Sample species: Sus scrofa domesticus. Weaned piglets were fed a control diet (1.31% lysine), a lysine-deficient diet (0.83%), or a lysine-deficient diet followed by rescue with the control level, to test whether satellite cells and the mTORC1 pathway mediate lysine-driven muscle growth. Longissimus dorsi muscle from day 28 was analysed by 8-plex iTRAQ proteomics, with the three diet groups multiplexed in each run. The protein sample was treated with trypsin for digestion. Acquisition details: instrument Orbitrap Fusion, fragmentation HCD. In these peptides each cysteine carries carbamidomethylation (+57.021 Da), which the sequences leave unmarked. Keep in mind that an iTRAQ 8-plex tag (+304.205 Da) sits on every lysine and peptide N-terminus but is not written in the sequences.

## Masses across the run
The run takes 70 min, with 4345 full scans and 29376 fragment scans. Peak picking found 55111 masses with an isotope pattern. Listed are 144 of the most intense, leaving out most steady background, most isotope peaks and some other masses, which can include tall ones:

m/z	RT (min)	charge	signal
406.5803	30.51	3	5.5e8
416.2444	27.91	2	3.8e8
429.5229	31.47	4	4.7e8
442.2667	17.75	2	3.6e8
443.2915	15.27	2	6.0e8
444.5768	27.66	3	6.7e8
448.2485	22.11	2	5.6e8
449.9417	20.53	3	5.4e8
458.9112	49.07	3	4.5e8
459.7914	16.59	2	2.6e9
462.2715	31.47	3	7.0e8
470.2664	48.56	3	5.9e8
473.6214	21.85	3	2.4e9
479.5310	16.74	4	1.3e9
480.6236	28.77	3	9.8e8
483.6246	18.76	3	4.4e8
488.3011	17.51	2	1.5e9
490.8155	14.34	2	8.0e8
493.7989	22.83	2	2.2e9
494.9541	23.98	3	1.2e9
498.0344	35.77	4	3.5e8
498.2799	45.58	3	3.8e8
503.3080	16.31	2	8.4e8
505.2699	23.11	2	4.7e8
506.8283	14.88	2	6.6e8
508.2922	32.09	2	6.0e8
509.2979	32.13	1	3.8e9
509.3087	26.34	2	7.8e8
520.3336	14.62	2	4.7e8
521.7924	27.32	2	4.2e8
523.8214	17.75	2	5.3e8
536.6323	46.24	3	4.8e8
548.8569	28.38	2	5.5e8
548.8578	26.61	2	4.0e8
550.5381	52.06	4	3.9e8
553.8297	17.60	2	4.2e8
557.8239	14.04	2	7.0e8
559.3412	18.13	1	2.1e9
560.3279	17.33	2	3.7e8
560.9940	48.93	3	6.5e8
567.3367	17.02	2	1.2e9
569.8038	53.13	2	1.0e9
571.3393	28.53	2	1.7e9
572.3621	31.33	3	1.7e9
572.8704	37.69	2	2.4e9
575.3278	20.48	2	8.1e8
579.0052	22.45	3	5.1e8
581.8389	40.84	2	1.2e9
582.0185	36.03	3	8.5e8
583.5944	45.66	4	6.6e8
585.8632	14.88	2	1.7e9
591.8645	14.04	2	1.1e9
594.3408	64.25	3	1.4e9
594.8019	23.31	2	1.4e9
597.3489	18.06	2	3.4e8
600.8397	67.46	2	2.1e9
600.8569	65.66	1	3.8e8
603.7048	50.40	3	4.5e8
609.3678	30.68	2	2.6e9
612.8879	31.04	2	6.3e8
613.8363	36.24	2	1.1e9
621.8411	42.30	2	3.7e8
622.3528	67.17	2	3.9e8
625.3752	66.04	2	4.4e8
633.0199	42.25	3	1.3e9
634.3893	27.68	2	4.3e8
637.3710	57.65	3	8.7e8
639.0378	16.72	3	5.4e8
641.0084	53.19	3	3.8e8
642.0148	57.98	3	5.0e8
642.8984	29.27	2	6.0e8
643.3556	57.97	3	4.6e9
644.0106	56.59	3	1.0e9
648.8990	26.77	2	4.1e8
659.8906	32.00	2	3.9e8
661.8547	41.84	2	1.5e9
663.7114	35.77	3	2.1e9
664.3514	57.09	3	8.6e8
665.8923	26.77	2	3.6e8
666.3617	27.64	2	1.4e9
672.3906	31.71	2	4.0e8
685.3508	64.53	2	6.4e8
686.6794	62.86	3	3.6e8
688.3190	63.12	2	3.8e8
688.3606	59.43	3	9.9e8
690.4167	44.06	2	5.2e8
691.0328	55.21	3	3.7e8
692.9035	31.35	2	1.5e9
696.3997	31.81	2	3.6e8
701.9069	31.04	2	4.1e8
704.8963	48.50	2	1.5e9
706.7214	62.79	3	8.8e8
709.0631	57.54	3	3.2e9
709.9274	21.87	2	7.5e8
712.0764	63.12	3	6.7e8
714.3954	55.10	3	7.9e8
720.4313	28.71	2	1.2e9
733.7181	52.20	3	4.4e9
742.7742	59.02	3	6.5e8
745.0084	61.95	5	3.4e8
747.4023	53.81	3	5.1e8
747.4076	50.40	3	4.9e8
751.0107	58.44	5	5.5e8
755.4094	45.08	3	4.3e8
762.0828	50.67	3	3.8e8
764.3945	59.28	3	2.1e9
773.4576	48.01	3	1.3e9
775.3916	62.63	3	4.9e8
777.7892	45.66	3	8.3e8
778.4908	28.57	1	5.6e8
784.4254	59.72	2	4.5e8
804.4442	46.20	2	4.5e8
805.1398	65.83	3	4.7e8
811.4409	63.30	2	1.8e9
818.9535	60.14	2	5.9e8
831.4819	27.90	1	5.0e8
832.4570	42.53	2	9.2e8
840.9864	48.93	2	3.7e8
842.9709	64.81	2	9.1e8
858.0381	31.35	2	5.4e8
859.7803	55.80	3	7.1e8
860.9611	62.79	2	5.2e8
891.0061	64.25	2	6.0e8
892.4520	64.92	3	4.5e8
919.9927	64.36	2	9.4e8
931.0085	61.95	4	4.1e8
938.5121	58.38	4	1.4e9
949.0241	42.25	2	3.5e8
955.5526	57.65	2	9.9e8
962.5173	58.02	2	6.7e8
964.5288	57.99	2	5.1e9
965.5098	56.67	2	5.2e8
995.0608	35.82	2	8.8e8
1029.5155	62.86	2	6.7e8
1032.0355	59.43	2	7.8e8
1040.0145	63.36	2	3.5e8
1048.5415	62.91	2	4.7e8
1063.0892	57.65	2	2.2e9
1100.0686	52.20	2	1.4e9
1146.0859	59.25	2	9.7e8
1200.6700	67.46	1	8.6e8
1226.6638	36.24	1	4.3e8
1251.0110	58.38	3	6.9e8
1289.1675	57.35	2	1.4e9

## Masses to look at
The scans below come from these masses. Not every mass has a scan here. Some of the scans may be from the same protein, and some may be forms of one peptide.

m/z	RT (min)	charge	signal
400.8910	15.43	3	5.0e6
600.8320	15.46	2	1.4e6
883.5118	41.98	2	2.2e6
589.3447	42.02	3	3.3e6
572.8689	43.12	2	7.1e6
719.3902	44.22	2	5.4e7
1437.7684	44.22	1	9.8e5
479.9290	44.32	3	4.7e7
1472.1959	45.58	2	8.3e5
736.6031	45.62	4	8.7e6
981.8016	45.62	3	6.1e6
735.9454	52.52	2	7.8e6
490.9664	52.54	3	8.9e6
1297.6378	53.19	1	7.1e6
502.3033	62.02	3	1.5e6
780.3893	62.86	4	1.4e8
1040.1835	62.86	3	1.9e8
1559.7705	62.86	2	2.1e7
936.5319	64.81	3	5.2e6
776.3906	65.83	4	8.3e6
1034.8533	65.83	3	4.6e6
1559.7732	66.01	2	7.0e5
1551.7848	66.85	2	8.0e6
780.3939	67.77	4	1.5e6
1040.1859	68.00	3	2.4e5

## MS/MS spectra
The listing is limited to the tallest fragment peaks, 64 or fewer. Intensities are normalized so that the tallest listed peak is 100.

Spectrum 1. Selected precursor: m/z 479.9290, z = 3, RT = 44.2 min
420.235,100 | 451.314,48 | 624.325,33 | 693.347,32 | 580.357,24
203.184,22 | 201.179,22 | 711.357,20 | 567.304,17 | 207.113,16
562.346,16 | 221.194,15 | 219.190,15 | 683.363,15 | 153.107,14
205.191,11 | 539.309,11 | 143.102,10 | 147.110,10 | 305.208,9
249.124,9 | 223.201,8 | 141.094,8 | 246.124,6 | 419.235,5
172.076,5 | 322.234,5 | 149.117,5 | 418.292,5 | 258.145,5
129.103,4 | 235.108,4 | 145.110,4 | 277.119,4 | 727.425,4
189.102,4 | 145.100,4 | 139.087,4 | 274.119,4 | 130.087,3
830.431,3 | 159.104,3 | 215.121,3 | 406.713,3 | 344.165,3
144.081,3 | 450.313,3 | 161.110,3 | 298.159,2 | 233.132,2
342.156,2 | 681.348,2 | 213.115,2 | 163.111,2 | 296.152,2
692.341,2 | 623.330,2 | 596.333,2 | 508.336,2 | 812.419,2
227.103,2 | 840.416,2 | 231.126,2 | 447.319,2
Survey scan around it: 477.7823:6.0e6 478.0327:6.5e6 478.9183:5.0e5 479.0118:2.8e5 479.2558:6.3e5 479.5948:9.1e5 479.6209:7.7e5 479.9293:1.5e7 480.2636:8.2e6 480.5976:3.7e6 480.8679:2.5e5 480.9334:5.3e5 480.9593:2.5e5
Peak assignments: y1 at 451.314 | y2 at 580.357 | y3 at 727.425 | b1 at 420.235 | b2 at 567.304 | b3 at 624.325 | b4 at 711.357 | y2-18 at 562.346 | b4-18 at 693.347 | b5-18 at 840.416 | a2 at 539.309 | a3 at 596.333 | a4 at 683.363 | internal SF-28 at 207.113 | internal SF at 235.108 | internal FE-28 at 249.124 | internal FE at 277.119
Interpretation: DFGSFEK
Conf.: near certain
Source protein: Superoxide dismutase [Mn], mitochondrial (A0A8D1ST60)

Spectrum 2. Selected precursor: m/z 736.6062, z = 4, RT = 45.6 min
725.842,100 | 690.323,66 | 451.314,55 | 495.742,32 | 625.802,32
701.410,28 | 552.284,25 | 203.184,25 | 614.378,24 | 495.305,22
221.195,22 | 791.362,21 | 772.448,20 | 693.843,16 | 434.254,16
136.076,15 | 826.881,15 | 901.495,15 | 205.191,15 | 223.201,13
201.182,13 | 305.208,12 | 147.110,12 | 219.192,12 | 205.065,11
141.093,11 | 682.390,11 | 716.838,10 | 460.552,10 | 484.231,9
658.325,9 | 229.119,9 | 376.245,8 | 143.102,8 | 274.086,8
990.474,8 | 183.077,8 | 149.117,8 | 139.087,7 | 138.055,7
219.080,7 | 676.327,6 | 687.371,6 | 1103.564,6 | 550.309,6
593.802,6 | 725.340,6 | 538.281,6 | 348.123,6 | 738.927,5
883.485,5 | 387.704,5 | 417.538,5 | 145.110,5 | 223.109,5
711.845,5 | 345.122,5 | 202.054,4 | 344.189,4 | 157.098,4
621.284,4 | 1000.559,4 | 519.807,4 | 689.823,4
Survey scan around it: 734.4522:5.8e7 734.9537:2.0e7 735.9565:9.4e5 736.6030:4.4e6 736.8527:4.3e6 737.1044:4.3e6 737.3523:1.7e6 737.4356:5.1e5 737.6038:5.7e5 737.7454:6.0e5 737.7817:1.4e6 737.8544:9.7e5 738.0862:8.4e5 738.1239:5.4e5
Peak assignments: y1 at 451.314 | y2 at 614.378 | y3 at 701.410 | y4 at 772.448 | y5 at 901.495 | y6 at 1000.559 | b1 at 376.245 | b3 at 550.309 | b4 at 687.371 | b4^2 at 344.189 | b5^2 at 387.704 | b7 at 990.474 | b7^2 at 495.742 | b8 at 1103.564 | b8^2 at 552.284 | b9^2 at 625.802 | b10^2 at 690.323 | b11^2 at 725.842 | b12^2 at 791.362 | b13^2 at 826.881 | y5-18 at 883.485 | b11-18^2 at 716.838 | internal M(+15.99)G at 205.065 | internal AM(+15.99) at 219.080 | internal DL at 229.119 | internal M(+15.99)EA at 348.123 | immonium Y at 136.076
Interpretation: ASSHSTDLM(+15.99)EAMAM(+15.99)GSVEASYK
Conf.: near certain
Source protein: Multifunctional fusion protein (PKM, A0A8D0Y5R0)

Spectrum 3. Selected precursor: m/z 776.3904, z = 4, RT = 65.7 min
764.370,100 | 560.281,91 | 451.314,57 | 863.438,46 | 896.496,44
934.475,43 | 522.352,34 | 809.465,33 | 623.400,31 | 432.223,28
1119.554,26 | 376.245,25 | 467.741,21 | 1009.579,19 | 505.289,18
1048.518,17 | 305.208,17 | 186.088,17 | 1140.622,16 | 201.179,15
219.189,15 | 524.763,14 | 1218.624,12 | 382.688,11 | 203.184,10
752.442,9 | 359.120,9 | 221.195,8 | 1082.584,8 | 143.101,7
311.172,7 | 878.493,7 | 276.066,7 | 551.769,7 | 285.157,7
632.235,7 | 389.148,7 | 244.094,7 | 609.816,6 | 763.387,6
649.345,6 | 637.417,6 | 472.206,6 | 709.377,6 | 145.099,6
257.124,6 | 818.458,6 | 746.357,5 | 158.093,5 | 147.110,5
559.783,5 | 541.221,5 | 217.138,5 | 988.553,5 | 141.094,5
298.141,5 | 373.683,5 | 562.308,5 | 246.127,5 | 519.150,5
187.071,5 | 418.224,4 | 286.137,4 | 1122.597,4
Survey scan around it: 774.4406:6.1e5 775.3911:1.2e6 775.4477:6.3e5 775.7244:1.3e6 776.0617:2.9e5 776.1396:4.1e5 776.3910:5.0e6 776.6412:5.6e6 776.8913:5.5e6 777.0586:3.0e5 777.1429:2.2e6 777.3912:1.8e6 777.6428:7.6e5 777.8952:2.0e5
Peak assignments: y1 at 451.314 | y2 at 522.352 | y3 at 623.400 | y4 at 752.442 | y5 at 809.465 | y6 at 896.496 | y7 at 1009.579 | y8 at 1140.622 | b1 at 376.245 | b2 at 505.289 | b3 at 562.308 | b4 at 649.345 | b5 at 764.370 | b6 at 863.438 | b7 at 934.475 | b8 at 1048.518 | b9 at 1119.554 | b10 at 1218.624 | y6-18 at 878.493 | b5-18 at 746.357 | internal AN-28 at 158.093 | internal AN at 186.088 | internal EG at 187.071 | internal DGA at 244.094 | internal ANA at 257.124 | internal DC at 276.066 | internal VAN at 285.157 | internal DVA at 286.137 | internal DGAD at 359.120 | internal DCI at 389.148
Interpretation: AEGSDVANAVLDGADCIMLSGETAK
Conf.: near certain
Source protein: Multifunctional fusion protein (PKM, A0A8D0Y5R0)

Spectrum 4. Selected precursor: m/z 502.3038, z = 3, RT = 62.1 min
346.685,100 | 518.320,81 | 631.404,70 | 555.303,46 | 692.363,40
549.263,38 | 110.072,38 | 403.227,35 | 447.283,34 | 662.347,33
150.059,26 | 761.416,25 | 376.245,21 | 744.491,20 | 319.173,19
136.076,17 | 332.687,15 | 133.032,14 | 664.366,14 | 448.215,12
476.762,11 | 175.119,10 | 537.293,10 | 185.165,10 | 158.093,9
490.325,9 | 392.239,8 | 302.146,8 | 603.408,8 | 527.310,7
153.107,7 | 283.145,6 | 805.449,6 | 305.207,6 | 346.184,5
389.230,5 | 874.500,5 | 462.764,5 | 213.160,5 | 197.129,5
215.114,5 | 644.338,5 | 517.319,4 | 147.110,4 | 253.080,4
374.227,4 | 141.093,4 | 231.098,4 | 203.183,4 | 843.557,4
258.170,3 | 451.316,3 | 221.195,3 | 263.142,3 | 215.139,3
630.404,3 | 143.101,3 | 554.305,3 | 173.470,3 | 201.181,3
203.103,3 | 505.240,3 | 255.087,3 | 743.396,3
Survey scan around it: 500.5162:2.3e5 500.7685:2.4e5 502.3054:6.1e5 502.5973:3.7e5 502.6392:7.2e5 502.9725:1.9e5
Peak assignments: y1 at 175.119 | y3 at 319.173 | y4 at 448.215 | y5 at 549.263 | y6 at 662.347 | y7 at 761.416 | y8 at 874.500 | b2 at 447.283 | b3 at 518.320 | b4 at 631.404 | b5 at 744.491 | b6 at 843.557 | y1-17 at 158.093 | y2-17 at 215.114 | y3-17 at 302.146 | y6-18 at 644.338 | a3 at 490.325 | internal IV-28 at 185.165 | internal LT-18 at 197.129 | internal TE-28 at 203.103 | internal IV at 213.160 | internal LT at 215.139 | internal TE at 231.098
Interpretation: AAALIVLTESGR
Conf.: near certain
Source protein: Multifunctional fusion protein (PKM, A0A8D0Y5R0)

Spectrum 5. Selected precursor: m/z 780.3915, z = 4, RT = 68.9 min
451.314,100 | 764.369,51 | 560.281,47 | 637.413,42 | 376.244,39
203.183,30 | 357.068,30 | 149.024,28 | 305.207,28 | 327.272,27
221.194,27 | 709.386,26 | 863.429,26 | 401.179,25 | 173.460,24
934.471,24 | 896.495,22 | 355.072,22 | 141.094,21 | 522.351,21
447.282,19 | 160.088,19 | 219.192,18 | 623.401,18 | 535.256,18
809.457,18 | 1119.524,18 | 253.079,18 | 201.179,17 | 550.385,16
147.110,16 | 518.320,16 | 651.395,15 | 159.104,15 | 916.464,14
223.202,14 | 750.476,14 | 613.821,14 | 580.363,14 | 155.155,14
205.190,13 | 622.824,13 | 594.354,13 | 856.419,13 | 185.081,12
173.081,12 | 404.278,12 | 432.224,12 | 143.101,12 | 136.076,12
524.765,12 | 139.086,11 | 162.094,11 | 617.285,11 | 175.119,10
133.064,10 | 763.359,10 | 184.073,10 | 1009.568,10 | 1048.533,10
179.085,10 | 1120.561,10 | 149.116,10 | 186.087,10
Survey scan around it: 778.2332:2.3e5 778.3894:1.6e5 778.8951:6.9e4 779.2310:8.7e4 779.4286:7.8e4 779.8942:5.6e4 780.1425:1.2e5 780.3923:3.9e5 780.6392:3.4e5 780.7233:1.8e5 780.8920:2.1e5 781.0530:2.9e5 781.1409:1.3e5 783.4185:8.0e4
Compared with scan 3, the neutral mass is about 16.00 Da heavier. Recurring here: that scan's b7, b8, y1, y2, y3, y5, y6 and y7.
Peak assignments: y1 at 451.314 | y2 at 522.351 | y3 at 623.401 | y5 at 809.457 | y6 at 896.495 | y7 at 1009.568 | b1 at 376.244 | b5 at 764.369 | b6 at 863.429 | b7 at 934.471 | b8 at 1048.533 | b7-18 at 916.464
Interpretation: AEGSDVANAVLDGADCIM(+15.99)LSGETAK
Conf.: very likely
Source protein: Multifunctional fusion protein (PKM, A0A8D0Y5R0)

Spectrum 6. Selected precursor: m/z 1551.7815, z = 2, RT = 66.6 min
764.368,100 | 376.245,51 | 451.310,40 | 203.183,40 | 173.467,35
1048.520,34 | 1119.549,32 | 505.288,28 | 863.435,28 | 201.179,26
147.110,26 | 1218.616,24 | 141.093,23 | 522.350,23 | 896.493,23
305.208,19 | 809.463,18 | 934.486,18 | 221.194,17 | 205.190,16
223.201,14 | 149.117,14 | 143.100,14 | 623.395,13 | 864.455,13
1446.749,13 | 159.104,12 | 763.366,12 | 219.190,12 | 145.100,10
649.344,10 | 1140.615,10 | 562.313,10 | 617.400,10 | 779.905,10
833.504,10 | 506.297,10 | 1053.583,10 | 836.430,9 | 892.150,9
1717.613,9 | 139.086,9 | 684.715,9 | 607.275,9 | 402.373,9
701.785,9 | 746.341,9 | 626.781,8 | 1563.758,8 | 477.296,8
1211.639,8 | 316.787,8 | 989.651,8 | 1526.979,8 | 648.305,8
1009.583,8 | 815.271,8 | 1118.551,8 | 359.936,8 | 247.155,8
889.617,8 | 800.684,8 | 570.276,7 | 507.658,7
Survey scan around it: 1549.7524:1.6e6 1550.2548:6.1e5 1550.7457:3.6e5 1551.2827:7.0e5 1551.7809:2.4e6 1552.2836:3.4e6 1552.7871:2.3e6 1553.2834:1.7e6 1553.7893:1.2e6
Same neutral mass as scan 3, at another charge. The peaks in common include scan 3's b10, y1, y2, y3, y5, y6, y7 and y8.
Peak assignments: y1 at 451.310 | y2 at 522.350 | y3 at 623.395 | y5 at 809.463 | y6 at 896.493 | y7 at 1009.583 | y8 at 1140.615 | b1 at 376.245 | b2 at 505.288 | b3 at 562.313 | b4 at 649.344 | b5 at 764.368 | b6 at 863.435 | b7 at 934.486 | b8 at 1048.520 | b9 at 1119.549 | b10 at 1218.616 | b12 at 1446.749 | a2 at 477.296 | whole tag at 305.208
Interpretation: AEGSDVANAVLDGADCIMLSGETAK
Conf.: near certain
Source protein: Multifunctional fusion protein (PKM, A0A8D0Y5R0)

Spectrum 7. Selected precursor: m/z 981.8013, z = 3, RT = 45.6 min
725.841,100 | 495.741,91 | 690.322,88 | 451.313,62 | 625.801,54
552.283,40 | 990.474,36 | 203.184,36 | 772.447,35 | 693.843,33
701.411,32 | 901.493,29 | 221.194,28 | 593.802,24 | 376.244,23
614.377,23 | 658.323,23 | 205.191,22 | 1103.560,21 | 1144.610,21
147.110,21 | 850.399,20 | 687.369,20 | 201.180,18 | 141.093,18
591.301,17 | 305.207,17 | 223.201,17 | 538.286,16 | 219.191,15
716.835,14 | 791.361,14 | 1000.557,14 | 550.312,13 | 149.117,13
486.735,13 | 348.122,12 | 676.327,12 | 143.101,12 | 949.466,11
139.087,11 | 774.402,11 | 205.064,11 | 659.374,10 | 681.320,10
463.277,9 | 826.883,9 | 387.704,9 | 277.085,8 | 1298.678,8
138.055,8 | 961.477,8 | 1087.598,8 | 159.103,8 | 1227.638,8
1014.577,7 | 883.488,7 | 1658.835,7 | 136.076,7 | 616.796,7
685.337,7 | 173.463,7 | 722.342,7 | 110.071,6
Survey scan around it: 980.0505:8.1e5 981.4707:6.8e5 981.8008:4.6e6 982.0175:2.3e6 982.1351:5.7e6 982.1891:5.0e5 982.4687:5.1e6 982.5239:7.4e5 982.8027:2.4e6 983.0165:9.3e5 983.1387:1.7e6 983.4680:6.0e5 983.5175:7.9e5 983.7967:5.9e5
Same neutral mass as scan 2, at another charge and at about the same time. The peaks in common include scan 2's b12^2, b13^2, y1, y2, y3, y4, y5 and y6.
Peak assignments: y1 at 451.313 | y2 at 614.377 | y3 at 701.411 | y4 at 772.447 | y5 at 901.493 | y6 at 1000.557 | y7 at 1087.598 | y8 at 1144.610 | b1 at 376.244 | b2 at 463.277 | b3 at 550.312 | b4 at 687.369 | b5 at 774.402 | b5^2 at 387.704 | b7 at 990.474 | b7^2 at 495.741 | b8 at 1103.560 | b8^2 at 552.283 | b9^2 at 625.801 | b10^2 at 690.322 | b11^2 at 725.841 | b12^2 at 791.361 | b13^2 at 826.883 | y10-64 at 1298.678 | b7-18^2 at 486.735 | b9-18^2 at 616.796 | b10-18^2 at 681.320 | b11-18^2 at 716.835 | a4 at 659.374 | internal M(+15.99)G at 205.064 | internal M(+15.99)E at 277.085 | internal M(+15.99)EA at 348.122 | immonium H at 110.071 | immonium Y at 136.076
Interpretation: ASSHSTDLM(+15.99)EAMAM(+15.99)GSVEASYK
Conf.: near certain
Source protein: Multifunctional fusion protein (PKM, A0A8D0Y5R0)
Probably co-isolated: GNDMQVGTYIEK [z=2] - b3 at 591.301 | b4 at 722.342 | b5 at 850.399 | b6 at 949.466 | y6 at 1014.577

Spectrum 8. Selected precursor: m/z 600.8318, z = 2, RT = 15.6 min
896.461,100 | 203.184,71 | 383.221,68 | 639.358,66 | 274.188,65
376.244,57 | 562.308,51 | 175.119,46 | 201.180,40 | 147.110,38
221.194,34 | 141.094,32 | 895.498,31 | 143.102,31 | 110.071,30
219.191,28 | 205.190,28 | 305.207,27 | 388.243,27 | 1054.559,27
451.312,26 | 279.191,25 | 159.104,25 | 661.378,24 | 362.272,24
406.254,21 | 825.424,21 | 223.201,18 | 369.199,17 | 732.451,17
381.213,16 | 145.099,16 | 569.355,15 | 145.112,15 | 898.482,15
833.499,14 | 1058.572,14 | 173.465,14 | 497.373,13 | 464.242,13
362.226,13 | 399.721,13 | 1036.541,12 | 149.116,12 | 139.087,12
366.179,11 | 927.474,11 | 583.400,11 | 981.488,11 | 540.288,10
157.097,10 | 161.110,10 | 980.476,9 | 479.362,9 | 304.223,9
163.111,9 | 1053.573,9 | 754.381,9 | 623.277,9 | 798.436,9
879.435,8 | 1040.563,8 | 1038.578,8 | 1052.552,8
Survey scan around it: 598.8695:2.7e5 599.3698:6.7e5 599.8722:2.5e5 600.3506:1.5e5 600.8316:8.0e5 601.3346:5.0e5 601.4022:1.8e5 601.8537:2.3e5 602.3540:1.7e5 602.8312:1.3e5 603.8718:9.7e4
Peak assignments: y1 at 175.119 | y2 at 274.188 | y4 at 540.288 | y5 at 639.358 | y6 at 754.381 | y7 at 825.424 | b1 at 376.244 | b3 at 562.308 | b4 at 661.378 | b5 at 798.436 | b5^2 at 399.721 | b6 at 927.474 | b6^2 at 464.242 | immonium H at 110.071
Interpretation: AADVHEVR
Conf.: near certain
Source protein: Multifunctional fusion protein (PKM, A0A8D0Y5R0)

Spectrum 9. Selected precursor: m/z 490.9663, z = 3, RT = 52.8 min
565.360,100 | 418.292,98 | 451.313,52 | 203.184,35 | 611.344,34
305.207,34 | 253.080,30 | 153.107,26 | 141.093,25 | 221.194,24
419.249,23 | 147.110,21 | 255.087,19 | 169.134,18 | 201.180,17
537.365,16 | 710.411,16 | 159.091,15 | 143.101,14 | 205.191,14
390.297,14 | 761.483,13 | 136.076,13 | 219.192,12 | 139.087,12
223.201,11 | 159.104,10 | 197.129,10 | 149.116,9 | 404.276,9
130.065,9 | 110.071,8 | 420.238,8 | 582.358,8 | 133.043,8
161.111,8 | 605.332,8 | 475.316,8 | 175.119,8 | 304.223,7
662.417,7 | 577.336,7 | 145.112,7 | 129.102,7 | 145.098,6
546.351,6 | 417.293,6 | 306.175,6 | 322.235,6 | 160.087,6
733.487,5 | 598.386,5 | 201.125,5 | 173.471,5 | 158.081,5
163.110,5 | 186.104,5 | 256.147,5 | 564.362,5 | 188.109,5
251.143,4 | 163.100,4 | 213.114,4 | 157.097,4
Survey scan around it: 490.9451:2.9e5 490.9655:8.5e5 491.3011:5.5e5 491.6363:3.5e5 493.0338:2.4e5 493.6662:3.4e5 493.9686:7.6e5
Peak assignments: y1 at 451.313 | y2 at 611.344 | y2^2 at 306.175 | y3 at 710.411 | b1 at 418.292 | b2 at 565.360 | b3 at 662.417 | b4 at 761.483 | a1 at 390.297 | a2 at 537.365 | a4 at 733.487 | immonium C(cam) at 133.043
Interpretation: IFPVVCK
Conf.: near certain
Source protein: Multifunctional fusion protein (PKM, A0A8D0Y5R0)

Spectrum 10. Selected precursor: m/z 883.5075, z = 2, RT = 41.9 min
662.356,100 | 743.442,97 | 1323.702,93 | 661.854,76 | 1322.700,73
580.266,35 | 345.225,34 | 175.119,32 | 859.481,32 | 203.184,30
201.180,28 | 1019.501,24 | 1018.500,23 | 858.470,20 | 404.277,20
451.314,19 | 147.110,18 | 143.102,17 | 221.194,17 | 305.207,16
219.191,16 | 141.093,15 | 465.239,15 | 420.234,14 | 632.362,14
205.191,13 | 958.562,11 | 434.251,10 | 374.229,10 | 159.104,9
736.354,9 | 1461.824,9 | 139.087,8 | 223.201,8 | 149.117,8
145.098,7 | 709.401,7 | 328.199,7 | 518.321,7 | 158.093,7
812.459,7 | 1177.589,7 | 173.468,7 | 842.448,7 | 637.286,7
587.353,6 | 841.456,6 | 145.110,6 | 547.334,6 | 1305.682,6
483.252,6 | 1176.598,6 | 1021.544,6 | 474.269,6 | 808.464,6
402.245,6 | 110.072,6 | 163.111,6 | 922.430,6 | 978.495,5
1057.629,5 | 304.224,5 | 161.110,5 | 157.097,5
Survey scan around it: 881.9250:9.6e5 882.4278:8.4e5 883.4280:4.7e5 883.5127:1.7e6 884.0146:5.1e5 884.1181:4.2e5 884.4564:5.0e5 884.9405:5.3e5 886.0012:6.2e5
Peak assignments: y1 at 451.314 | y3 at 709.401 | y4 at 808.464 | b1 at 404.277 | b2 at 518.321 | b3 at 632.362 | b5 at 859.481 | b6 at 958.562 | b7 at 1057.629 | b5-17 at 842.448
Interpretation: VNNLNVVEEK
Conf.: very likely
Source protein: Superoxide dismutase [Mn], mitochondrial (A0A8D1ST60)

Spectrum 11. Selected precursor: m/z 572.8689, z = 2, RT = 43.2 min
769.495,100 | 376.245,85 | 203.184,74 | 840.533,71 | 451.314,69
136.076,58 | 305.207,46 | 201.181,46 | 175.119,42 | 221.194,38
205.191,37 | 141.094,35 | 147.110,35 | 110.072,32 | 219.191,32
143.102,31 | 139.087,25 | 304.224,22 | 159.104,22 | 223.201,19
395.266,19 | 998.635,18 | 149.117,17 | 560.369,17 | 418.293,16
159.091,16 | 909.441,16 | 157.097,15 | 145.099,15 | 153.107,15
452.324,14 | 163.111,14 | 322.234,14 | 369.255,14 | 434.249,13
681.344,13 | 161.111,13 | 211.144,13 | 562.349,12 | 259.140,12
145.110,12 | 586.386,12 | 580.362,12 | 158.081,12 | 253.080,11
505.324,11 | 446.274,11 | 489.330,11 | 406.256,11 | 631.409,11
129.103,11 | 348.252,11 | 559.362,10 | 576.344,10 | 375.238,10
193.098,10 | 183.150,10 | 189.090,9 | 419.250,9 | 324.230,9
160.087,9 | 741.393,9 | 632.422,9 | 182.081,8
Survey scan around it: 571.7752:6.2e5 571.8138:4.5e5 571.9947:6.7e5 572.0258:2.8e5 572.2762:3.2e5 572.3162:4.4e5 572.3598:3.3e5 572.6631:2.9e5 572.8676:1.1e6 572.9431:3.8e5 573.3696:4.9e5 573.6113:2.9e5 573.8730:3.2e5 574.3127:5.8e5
Peak assignments: y1 at 175.119 | y3 at 375.238 | y4 at 446.274 | y5 at 559.362 | y7 at 769.495 | b1 at 376.245 | b3 at 586.386 | y2-17 at 259.140 | a1 at 348.252 | internal PII at 324.230 | internal PIIA at 395.266
Interpretation: APIIAVTR
Conf.: near certain
Source protein: Multifunctional fusion protein (PKM, A0A8D0Y5R0)

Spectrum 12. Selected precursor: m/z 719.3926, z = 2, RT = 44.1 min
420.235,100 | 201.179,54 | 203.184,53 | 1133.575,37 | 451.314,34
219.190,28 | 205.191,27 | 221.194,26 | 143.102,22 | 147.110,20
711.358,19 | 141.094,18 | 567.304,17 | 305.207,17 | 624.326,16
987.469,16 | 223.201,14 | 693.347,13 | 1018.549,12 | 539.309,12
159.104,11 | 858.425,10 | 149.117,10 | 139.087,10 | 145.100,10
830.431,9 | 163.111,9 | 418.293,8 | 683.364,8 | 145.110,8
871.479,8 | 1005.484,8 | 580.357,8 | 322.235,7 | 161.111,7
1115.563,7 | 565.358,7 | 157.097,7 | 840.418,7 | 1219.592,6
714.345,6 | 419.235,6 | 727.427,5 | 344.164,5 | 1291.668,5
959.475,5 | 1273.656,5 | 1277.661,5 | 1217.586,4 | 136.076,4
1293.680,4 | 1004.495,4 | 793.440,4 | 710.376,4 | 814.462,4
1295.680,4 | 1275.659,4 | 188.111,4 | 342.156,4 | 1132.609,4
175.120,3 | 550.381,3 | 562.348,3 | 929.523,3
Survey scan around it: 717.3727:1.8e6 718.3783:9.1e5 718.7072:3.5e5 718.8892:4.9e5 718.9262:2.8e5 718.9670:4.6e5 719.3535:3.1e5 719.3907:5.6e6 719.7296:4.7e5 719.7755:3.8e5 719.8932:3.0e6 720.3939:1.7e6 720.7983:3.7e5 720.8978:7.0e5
Same neutral mass as scan 1, at another charge and at about the same time. The peaks in common include that scan's b1, b2, b3, b4, y1, y2 and y3.
Peak assignments: y1 at 451.314 | y2 at 580.357 | y3 at 727.427 | y4 at 814.462 | y5 at 871.479 | y6 at 1018.549 | b1 at 420.235 | b2 at 567.304 | b3 at 624.326 | b4 at 711.358 | b5 at 858.425 | b6 at 987.469 | y2-18 at 562.348 | b4-18 at 693.347 | b5-18 at 840.418 | a2 at 539.309 | a4 at 683.364 | a5 at 830.431 | a6 at 959.475
Interpretation: DFGSFEK
Conf.: near certain
Source protein: Superoxide dismutase [Mn], mitochondrial (A0A8D1ST60)

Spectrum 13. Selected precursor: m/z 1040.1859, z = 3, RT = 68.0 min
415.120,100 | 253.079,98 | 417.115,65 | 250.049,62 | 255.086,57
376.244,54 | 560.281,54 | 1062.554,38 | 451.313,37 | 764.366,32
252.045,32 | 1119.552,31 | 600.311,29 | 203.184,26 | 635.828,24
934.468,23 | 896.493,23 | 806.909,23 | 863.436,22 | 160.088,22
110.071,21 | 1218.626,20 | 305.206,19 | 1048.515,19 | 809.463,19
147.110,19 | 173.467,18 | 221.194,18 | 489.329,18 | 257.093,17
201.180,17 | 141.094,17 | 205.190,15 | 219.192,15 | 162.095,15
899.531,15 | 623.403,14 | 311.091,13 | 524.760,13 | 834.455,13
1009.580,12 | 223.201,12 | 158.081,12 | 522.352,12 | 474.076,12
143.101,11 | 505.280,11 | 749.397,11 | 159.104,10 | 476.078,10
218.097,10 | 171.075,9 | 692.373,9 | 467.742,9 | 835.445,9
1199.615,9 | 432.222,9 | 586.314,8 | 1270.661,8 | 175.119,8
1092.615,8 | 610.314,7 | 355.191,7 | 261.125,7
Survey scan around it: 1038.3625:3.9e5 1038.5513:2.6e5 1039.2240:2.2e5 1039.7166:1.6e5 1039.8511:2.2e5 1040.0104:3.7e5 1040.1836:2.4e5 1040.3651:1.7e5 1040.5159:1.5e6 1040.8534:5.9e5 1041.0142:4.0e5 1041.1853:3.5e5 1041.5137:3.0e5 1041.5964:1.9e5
Same neutral mass as scan 5, at another charge. The peaks in common include that scan's b7, b8, y1, y2, y3, y5, y6 and y7.
Peak assignments: y1 at 451.313 | y2 at 522.352 | y3 at 623.403 | y5 at 809.463 | y6 at 896.493 | y7 at 1009.580 | b1 at 376.244 | b5 at 764.366 | b6 at 863.436 | b7 at 934.468 | b8 at 1048.515 | b9 at 1119.552 | b10 at 1218.626 | y8-64 at 1092.615 | a6 at 835.445
Interpretation: AEGSDVANAVLDGADCIM(+15.99)LSGETAK
Conf.: near certain
Source protein: Multifunctional fusion protein (PKM, A0A8D0Y5R0)

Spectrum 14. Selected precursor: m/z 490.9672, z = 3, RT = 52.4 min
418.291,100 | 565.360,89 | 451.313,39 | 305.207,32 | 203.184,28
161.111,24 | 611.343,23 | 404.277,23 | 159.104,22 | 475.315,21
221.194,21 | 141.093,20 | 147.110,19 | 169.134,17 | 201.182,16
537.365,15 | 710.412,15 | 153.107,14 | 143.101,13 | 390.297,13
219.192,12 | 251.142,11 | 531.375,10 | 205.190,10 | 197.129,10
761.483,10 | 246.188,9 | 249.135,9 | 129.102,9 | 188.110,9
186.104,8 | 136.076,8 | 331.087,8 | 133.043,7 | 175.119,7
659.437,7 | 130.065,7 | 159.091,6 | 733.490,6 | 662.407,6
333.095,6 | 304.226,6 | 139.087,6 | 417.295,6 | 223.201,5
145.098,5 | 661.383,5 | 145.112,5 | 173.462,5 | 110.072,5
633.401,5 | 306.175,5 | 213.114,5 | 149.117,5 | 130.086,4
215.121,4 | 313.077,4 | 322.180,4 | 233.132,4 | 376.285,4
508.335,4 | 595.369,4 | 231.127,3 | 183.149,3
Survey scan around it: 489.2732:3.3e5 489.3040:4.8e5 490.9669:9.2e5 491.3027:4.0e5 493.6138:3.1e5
Same precursor as scan 9 and at about the same time. Recurring here: that scan's b1, b2, b3, b4, y1, y2, y2^2 and y3.
Peak assignments: y1 at 451.313 | y2 at 611.343 | y2^2 at 306.175 | y3 at 710.412 | b1 at 418.291 | b2 at 565.360 | b3 at 662.407 | b4 at 761.483 | a1 at 390.297 | a2 at 537.365 | a4 at 733.490 | immonium C(cam) at 133.043 | whole tag at 305.207
Interpretation: IFPVVCK
Conf.: near certain
Source protein: Multifunctional fusion protein (PKM, A0A8D0Y5R0)

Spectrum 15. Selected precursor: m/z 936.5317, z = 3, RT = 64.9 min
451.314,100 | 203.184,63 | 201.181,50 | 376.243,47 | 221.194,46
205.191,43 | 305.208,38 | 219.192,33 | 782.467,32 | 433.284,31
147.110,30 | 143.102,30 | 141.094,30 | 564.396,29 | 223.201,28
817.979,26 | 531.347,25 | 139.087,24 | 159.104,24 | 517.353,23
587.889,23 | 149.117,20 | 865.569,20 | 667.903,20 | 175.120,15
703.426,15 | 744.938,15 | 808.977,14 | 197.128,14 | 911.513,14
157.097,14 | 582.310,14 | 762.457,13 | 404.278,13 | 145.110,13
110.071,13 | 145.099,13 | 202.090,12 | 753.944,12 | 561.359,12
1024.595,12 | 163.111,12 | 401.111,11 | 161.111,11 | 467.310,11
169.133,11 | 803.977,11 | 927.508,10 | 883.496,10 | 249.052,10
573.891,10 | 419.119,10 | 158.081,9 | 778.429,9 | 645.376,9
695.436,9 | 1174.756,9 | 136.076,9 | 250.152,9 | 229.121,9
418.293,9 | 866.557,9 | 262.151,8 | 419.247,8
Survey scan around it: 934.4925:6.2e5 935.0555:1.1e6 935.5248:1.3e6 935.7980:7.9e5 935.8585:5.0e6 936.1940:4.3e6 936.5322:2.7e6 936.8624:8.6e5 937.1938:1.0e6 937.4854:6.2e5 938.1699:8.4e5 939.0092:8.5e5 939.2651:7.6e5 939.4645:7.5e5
Peak assignments: y1 at 451.314 | y2 at 564.396 | y3 at 695.436 | y4 at 782.467 | y5 at 911.513 | y6 at 1024.595 | b1 at 376.243 | b3 at 865.569 | b3^2 at 433.284 | b5^2 at 531.347 | b6 at 1174.756 | b6^2 at 587.889 | b7^2 at 667.903 | b8^2 at 703.426 | b9^2 at 753.944 | b10^2 at 817.979 | b9-18^2 at 744.938 | b10-18^2 at 808.977 | whole tag at 305.208
Interpretation: AGKPVICATQM(+15.99)LESMIK at M+2
Conf.: near certain
Source protein: Multifunctional fusion protein (PKM, A0A8D0Y5R0)

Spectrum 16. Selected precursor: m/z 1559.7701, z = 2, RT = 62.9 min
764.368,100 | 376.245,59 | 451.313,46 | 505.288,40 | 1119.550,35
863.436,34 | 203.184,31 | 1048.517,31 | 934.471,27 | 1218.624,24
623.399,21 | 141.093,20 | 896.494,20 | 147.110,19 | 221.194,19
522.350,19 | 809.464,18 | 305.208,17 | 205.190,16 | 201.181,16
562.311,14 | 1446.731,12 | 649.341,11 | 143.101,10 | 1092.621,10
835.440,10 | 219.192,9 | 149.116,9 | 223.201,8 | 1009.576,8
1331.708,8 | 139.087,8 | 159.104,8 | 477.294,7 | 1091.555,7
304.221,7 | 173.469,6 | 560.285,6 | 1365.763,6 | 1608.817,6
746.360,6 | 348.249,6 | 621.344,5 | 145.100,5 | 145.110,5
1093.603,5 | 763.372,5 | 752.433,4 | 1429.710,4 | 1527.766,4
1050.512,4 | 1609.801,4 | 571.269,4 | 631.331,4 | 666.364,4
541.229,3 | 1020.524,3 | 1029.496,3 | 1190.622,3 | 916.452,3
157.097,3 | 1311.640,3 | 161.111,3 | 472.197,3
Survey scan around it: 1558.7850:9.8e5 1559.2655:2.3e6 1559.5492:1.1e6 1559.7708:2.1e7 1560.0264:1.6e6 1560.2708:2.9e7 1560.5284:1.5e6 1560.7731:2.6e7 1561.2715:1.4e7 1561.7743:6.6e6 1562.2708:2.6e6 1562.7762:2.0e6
Same neutral mass as scan 13, in a different charge state, but 5 min earlier. Shared peaks include that scan's b9, b10, y1, y2, y3, y5, y6 and y7.
Peak assignments: y1 at 451.313 | y2 at 522.350 | y3 at 623.399 | y4 at 752.433 | y5 at 809.464 | y6 at 896.494 | y7 at 1009.576 | y10 at 1429.710 | b1 at 376.245 | b2 at 505.288 | b3 at 562.311 | b4 at 649.341 | b5 at 764.368 | b6 at 863.436 | b7 at 934.471 | b8 at 1048.517 | b9 at 1119.550 | b10 at 1218.624 | b11 at 1331.708 | b12 at 1446.731 | y13-64 at 1608.817 | b4-18 at 631.331 | b5-18 at 746.360 | b7-18 at 916.452 | a1 at 348.249 | a2 at 477.294 | a4 at 621.344 | a6 at 835.440 | a8 at 1020.524 | a9 at 1091.555 | a10 at 1190.622 | parent-64^2 at 1527.766
Interpretation: AEGSDVANAVLDGADCIM(+15.99)LSGETAK
Conf.: near certain
Source protein: Multifunctional fusion protein (PKM, A0A8D0Y5R0)

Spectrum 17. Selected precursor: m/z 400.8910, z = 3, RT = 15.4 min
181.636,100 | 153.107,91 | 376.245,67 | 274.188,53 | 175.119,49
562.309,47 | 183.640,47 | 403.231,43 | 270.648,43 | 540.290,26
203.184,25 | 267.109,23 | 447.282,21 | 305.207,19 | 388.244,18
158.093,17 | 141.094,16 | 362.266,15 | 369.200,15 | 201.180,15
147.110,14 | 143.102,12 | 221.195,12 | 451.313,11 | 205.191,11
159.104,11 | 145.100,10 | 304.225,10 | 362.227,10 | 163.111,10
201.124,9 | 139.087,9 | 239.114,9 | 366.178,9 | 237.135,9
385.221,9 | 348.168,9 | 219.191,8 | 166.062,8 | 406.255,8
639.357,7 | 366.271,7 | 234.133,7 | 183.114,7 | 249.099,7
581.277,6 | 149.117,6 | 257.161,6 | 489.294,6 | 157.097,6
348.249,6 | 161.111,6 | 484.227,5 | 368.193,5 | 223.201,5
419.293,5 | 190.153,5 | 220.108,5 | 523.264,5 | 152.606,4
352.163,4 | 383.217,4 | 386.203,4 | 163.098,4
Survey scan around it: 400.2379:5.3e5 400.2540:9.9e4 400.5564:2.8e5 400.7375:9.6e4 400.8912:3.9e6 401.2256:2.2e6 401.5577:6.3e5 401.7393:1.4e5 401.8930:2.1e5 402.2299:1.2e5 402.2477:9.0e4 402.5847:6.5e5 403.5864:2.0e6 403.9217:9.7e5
The same neutral mass as scan 8, in a different charge state and at about the same time. The peaks in common include scan 8's b3, y1, y2, y4 and y5.
Peak assignments: y1 at 175.119 | y2 at 274.188 | y3 at 403.231 | y4 at 540.290 | y4^2 at 270.648 | y5 at 639.357 | b3 at 562.309 | y1-17 at 158.093 | y2-17 at 257.161 | y3-18 at 385.221 | y3-17 at 386.203 | y4-17 at 523.264 | a2 at 419.293 | internal VHE-18 at 348.168 | internal DVH at 352.163 | internal VHE at 366.178
Interpretation: AADVHEVR
Conf.: near certain
Source protein: Multifunctional fusion protein (PKM, A0A8D0Y5R0)

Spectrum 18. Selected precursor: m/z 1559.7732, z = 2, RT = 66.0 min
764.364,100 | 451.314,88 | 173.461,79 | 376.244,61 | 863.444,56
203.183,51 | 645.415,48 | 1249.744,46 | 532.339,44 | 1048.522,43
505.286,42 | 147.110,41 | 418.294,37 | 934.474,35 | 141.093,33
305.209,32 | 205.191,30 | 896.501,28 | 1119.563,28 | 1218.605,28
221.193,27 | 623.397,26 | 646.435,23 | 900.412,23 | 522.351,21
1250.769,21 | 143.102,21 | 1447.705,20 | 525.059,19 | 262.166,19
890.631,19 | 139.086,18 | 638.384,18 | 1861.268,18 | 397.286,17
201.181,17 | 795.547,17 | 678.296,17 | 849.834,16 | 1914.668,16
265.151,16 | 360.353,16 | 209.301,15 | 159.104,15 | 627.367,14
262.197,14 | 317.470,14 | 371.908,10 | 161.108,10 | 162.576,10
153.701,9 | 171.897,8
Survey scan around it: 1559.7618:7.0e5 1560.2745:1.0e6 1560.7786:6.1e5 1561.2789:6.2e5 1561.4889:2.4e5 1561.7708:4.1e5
Same neutral mass as scan 13, in a different charge state, but 2 min earlier. Recurring here: that scan's b7, b8, b9, b10, y1, y2, y3 and y6.
Peak assignments: y1 at 451.314 | y2 at 522.351 | y3 at 623.397 | y6 at 896.501 | b1 at 376.244 | b2 at 505.286 | b5 at 764.364 | b6 at 863.444 | b7 at 934.474 | b8 at 1048.522 | b9 at 1119.563 | b10 at 1218.605 | whole tag at 305.209
Interpretation: AEGSDVANAVLDGADCIM(+15.99)LSGETAK
Conf.: near certain
Source protein: Multifunctional fusion protein (PKM, A0A8D0Y5R0)

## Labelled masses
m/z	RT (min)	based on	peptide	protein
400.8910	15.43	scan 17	AADVHEVR	PKM
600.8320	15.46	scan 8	AADVHEVR	PKM
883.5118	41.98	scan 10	VNNLNVVEEK	Superoxide dismutase [Mn], mitochondrial (A0A8D1ST60)
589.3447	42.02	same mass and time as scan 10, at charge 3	VNNLNVVEEK	Superoxide dismutase [Mn], mitochondrial (A0A8D1ST60)
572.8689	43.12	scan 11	APIIAVTR	PKM
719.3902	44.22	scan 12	DFGSFEK	Superoxide dismutase [Mn], mitochondrial (A0A8D1ST60)
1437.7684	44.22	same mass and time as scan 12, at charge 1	DFGSFEK	Superoxide dismutase [Mn], mitochondrial (A0A8D1ST60)
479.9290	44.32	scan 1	DFGSFEK	Superoxide dismutase [Mn], mitochondrial (A0A8D1ST60)
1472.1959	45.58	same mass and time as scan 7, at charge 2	ASSHSTDLM(+15.99)EAMAM(+15.99)GSVEASYK	PKM
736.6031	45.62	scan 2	ASSHSTDLM(+15.99)EAMAM(+15.99)GSVEASYK	PKM
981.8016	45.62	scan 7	ASSHSTDLM(+15.99)EAMAM(+15.99)GSVEASYK	PKM
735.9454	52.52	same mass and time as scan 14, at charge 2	IFPVVCK	PKM
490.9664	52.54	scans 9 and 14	IFPVVCK	PKM
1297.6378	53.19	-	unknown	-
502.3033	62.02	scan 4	AAALIVLTESGR	PKM
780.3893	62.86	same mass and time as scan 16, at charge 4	AEGSDVANAVLDGADCIM(+15.99)LSGETAK	PKM
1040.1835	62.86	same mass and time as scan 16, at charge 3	AEGSDVANAVLDGADCIM(+15.99)LSGETAK	PKM
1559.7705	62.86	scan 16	AEGSDVANAVLDGADCIM(+15.99)LSGETAK	PKM
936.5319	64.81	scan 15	AGKPVICATQM(+15.99)LESMIK at M+2	PKM
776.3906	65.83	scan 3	AEGSDVANAVLDGADCIMLSGETAK	PKM
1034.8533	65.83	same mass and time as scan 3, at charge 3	AEGSDVANAVLDGADCIMLSGETAK	PKM
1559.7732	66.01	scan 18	AEGSDVANAVLDGADCIM(+15.99)LSGETAK	PKM
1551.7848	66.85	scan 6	AEGSDVANAVLDGADCIMLSGETAK	PKM
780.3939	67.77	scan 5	AEGSDVANAVLDGADCIM(+15.99)LSGETAK	PKM
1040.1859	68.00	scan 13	AEGSDVANAVLDGADCIM(+15.99)LSGETAK	PKM

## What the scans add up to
- Scans 1, 10 and 12: 2 peptides of Superoxide dismutase [Mn], mitochondrial (A0A8D1ST60). These scans cover residues 173-182 and 238-244 of its 336 residues.
- Scans 2, 3, 4, 5, 6, 7, 8, 9, 11, 13, 14, 15, 16, 17 and 18: 7 peptides of Multifunctional fusion protein (PKM, A0A8D0Y5R0). These scans cover residues 854-861, 926-942, 949-973, 1007-1028, 1031-1042, 1054-1061 and 1075-1081 of its 1137 residues.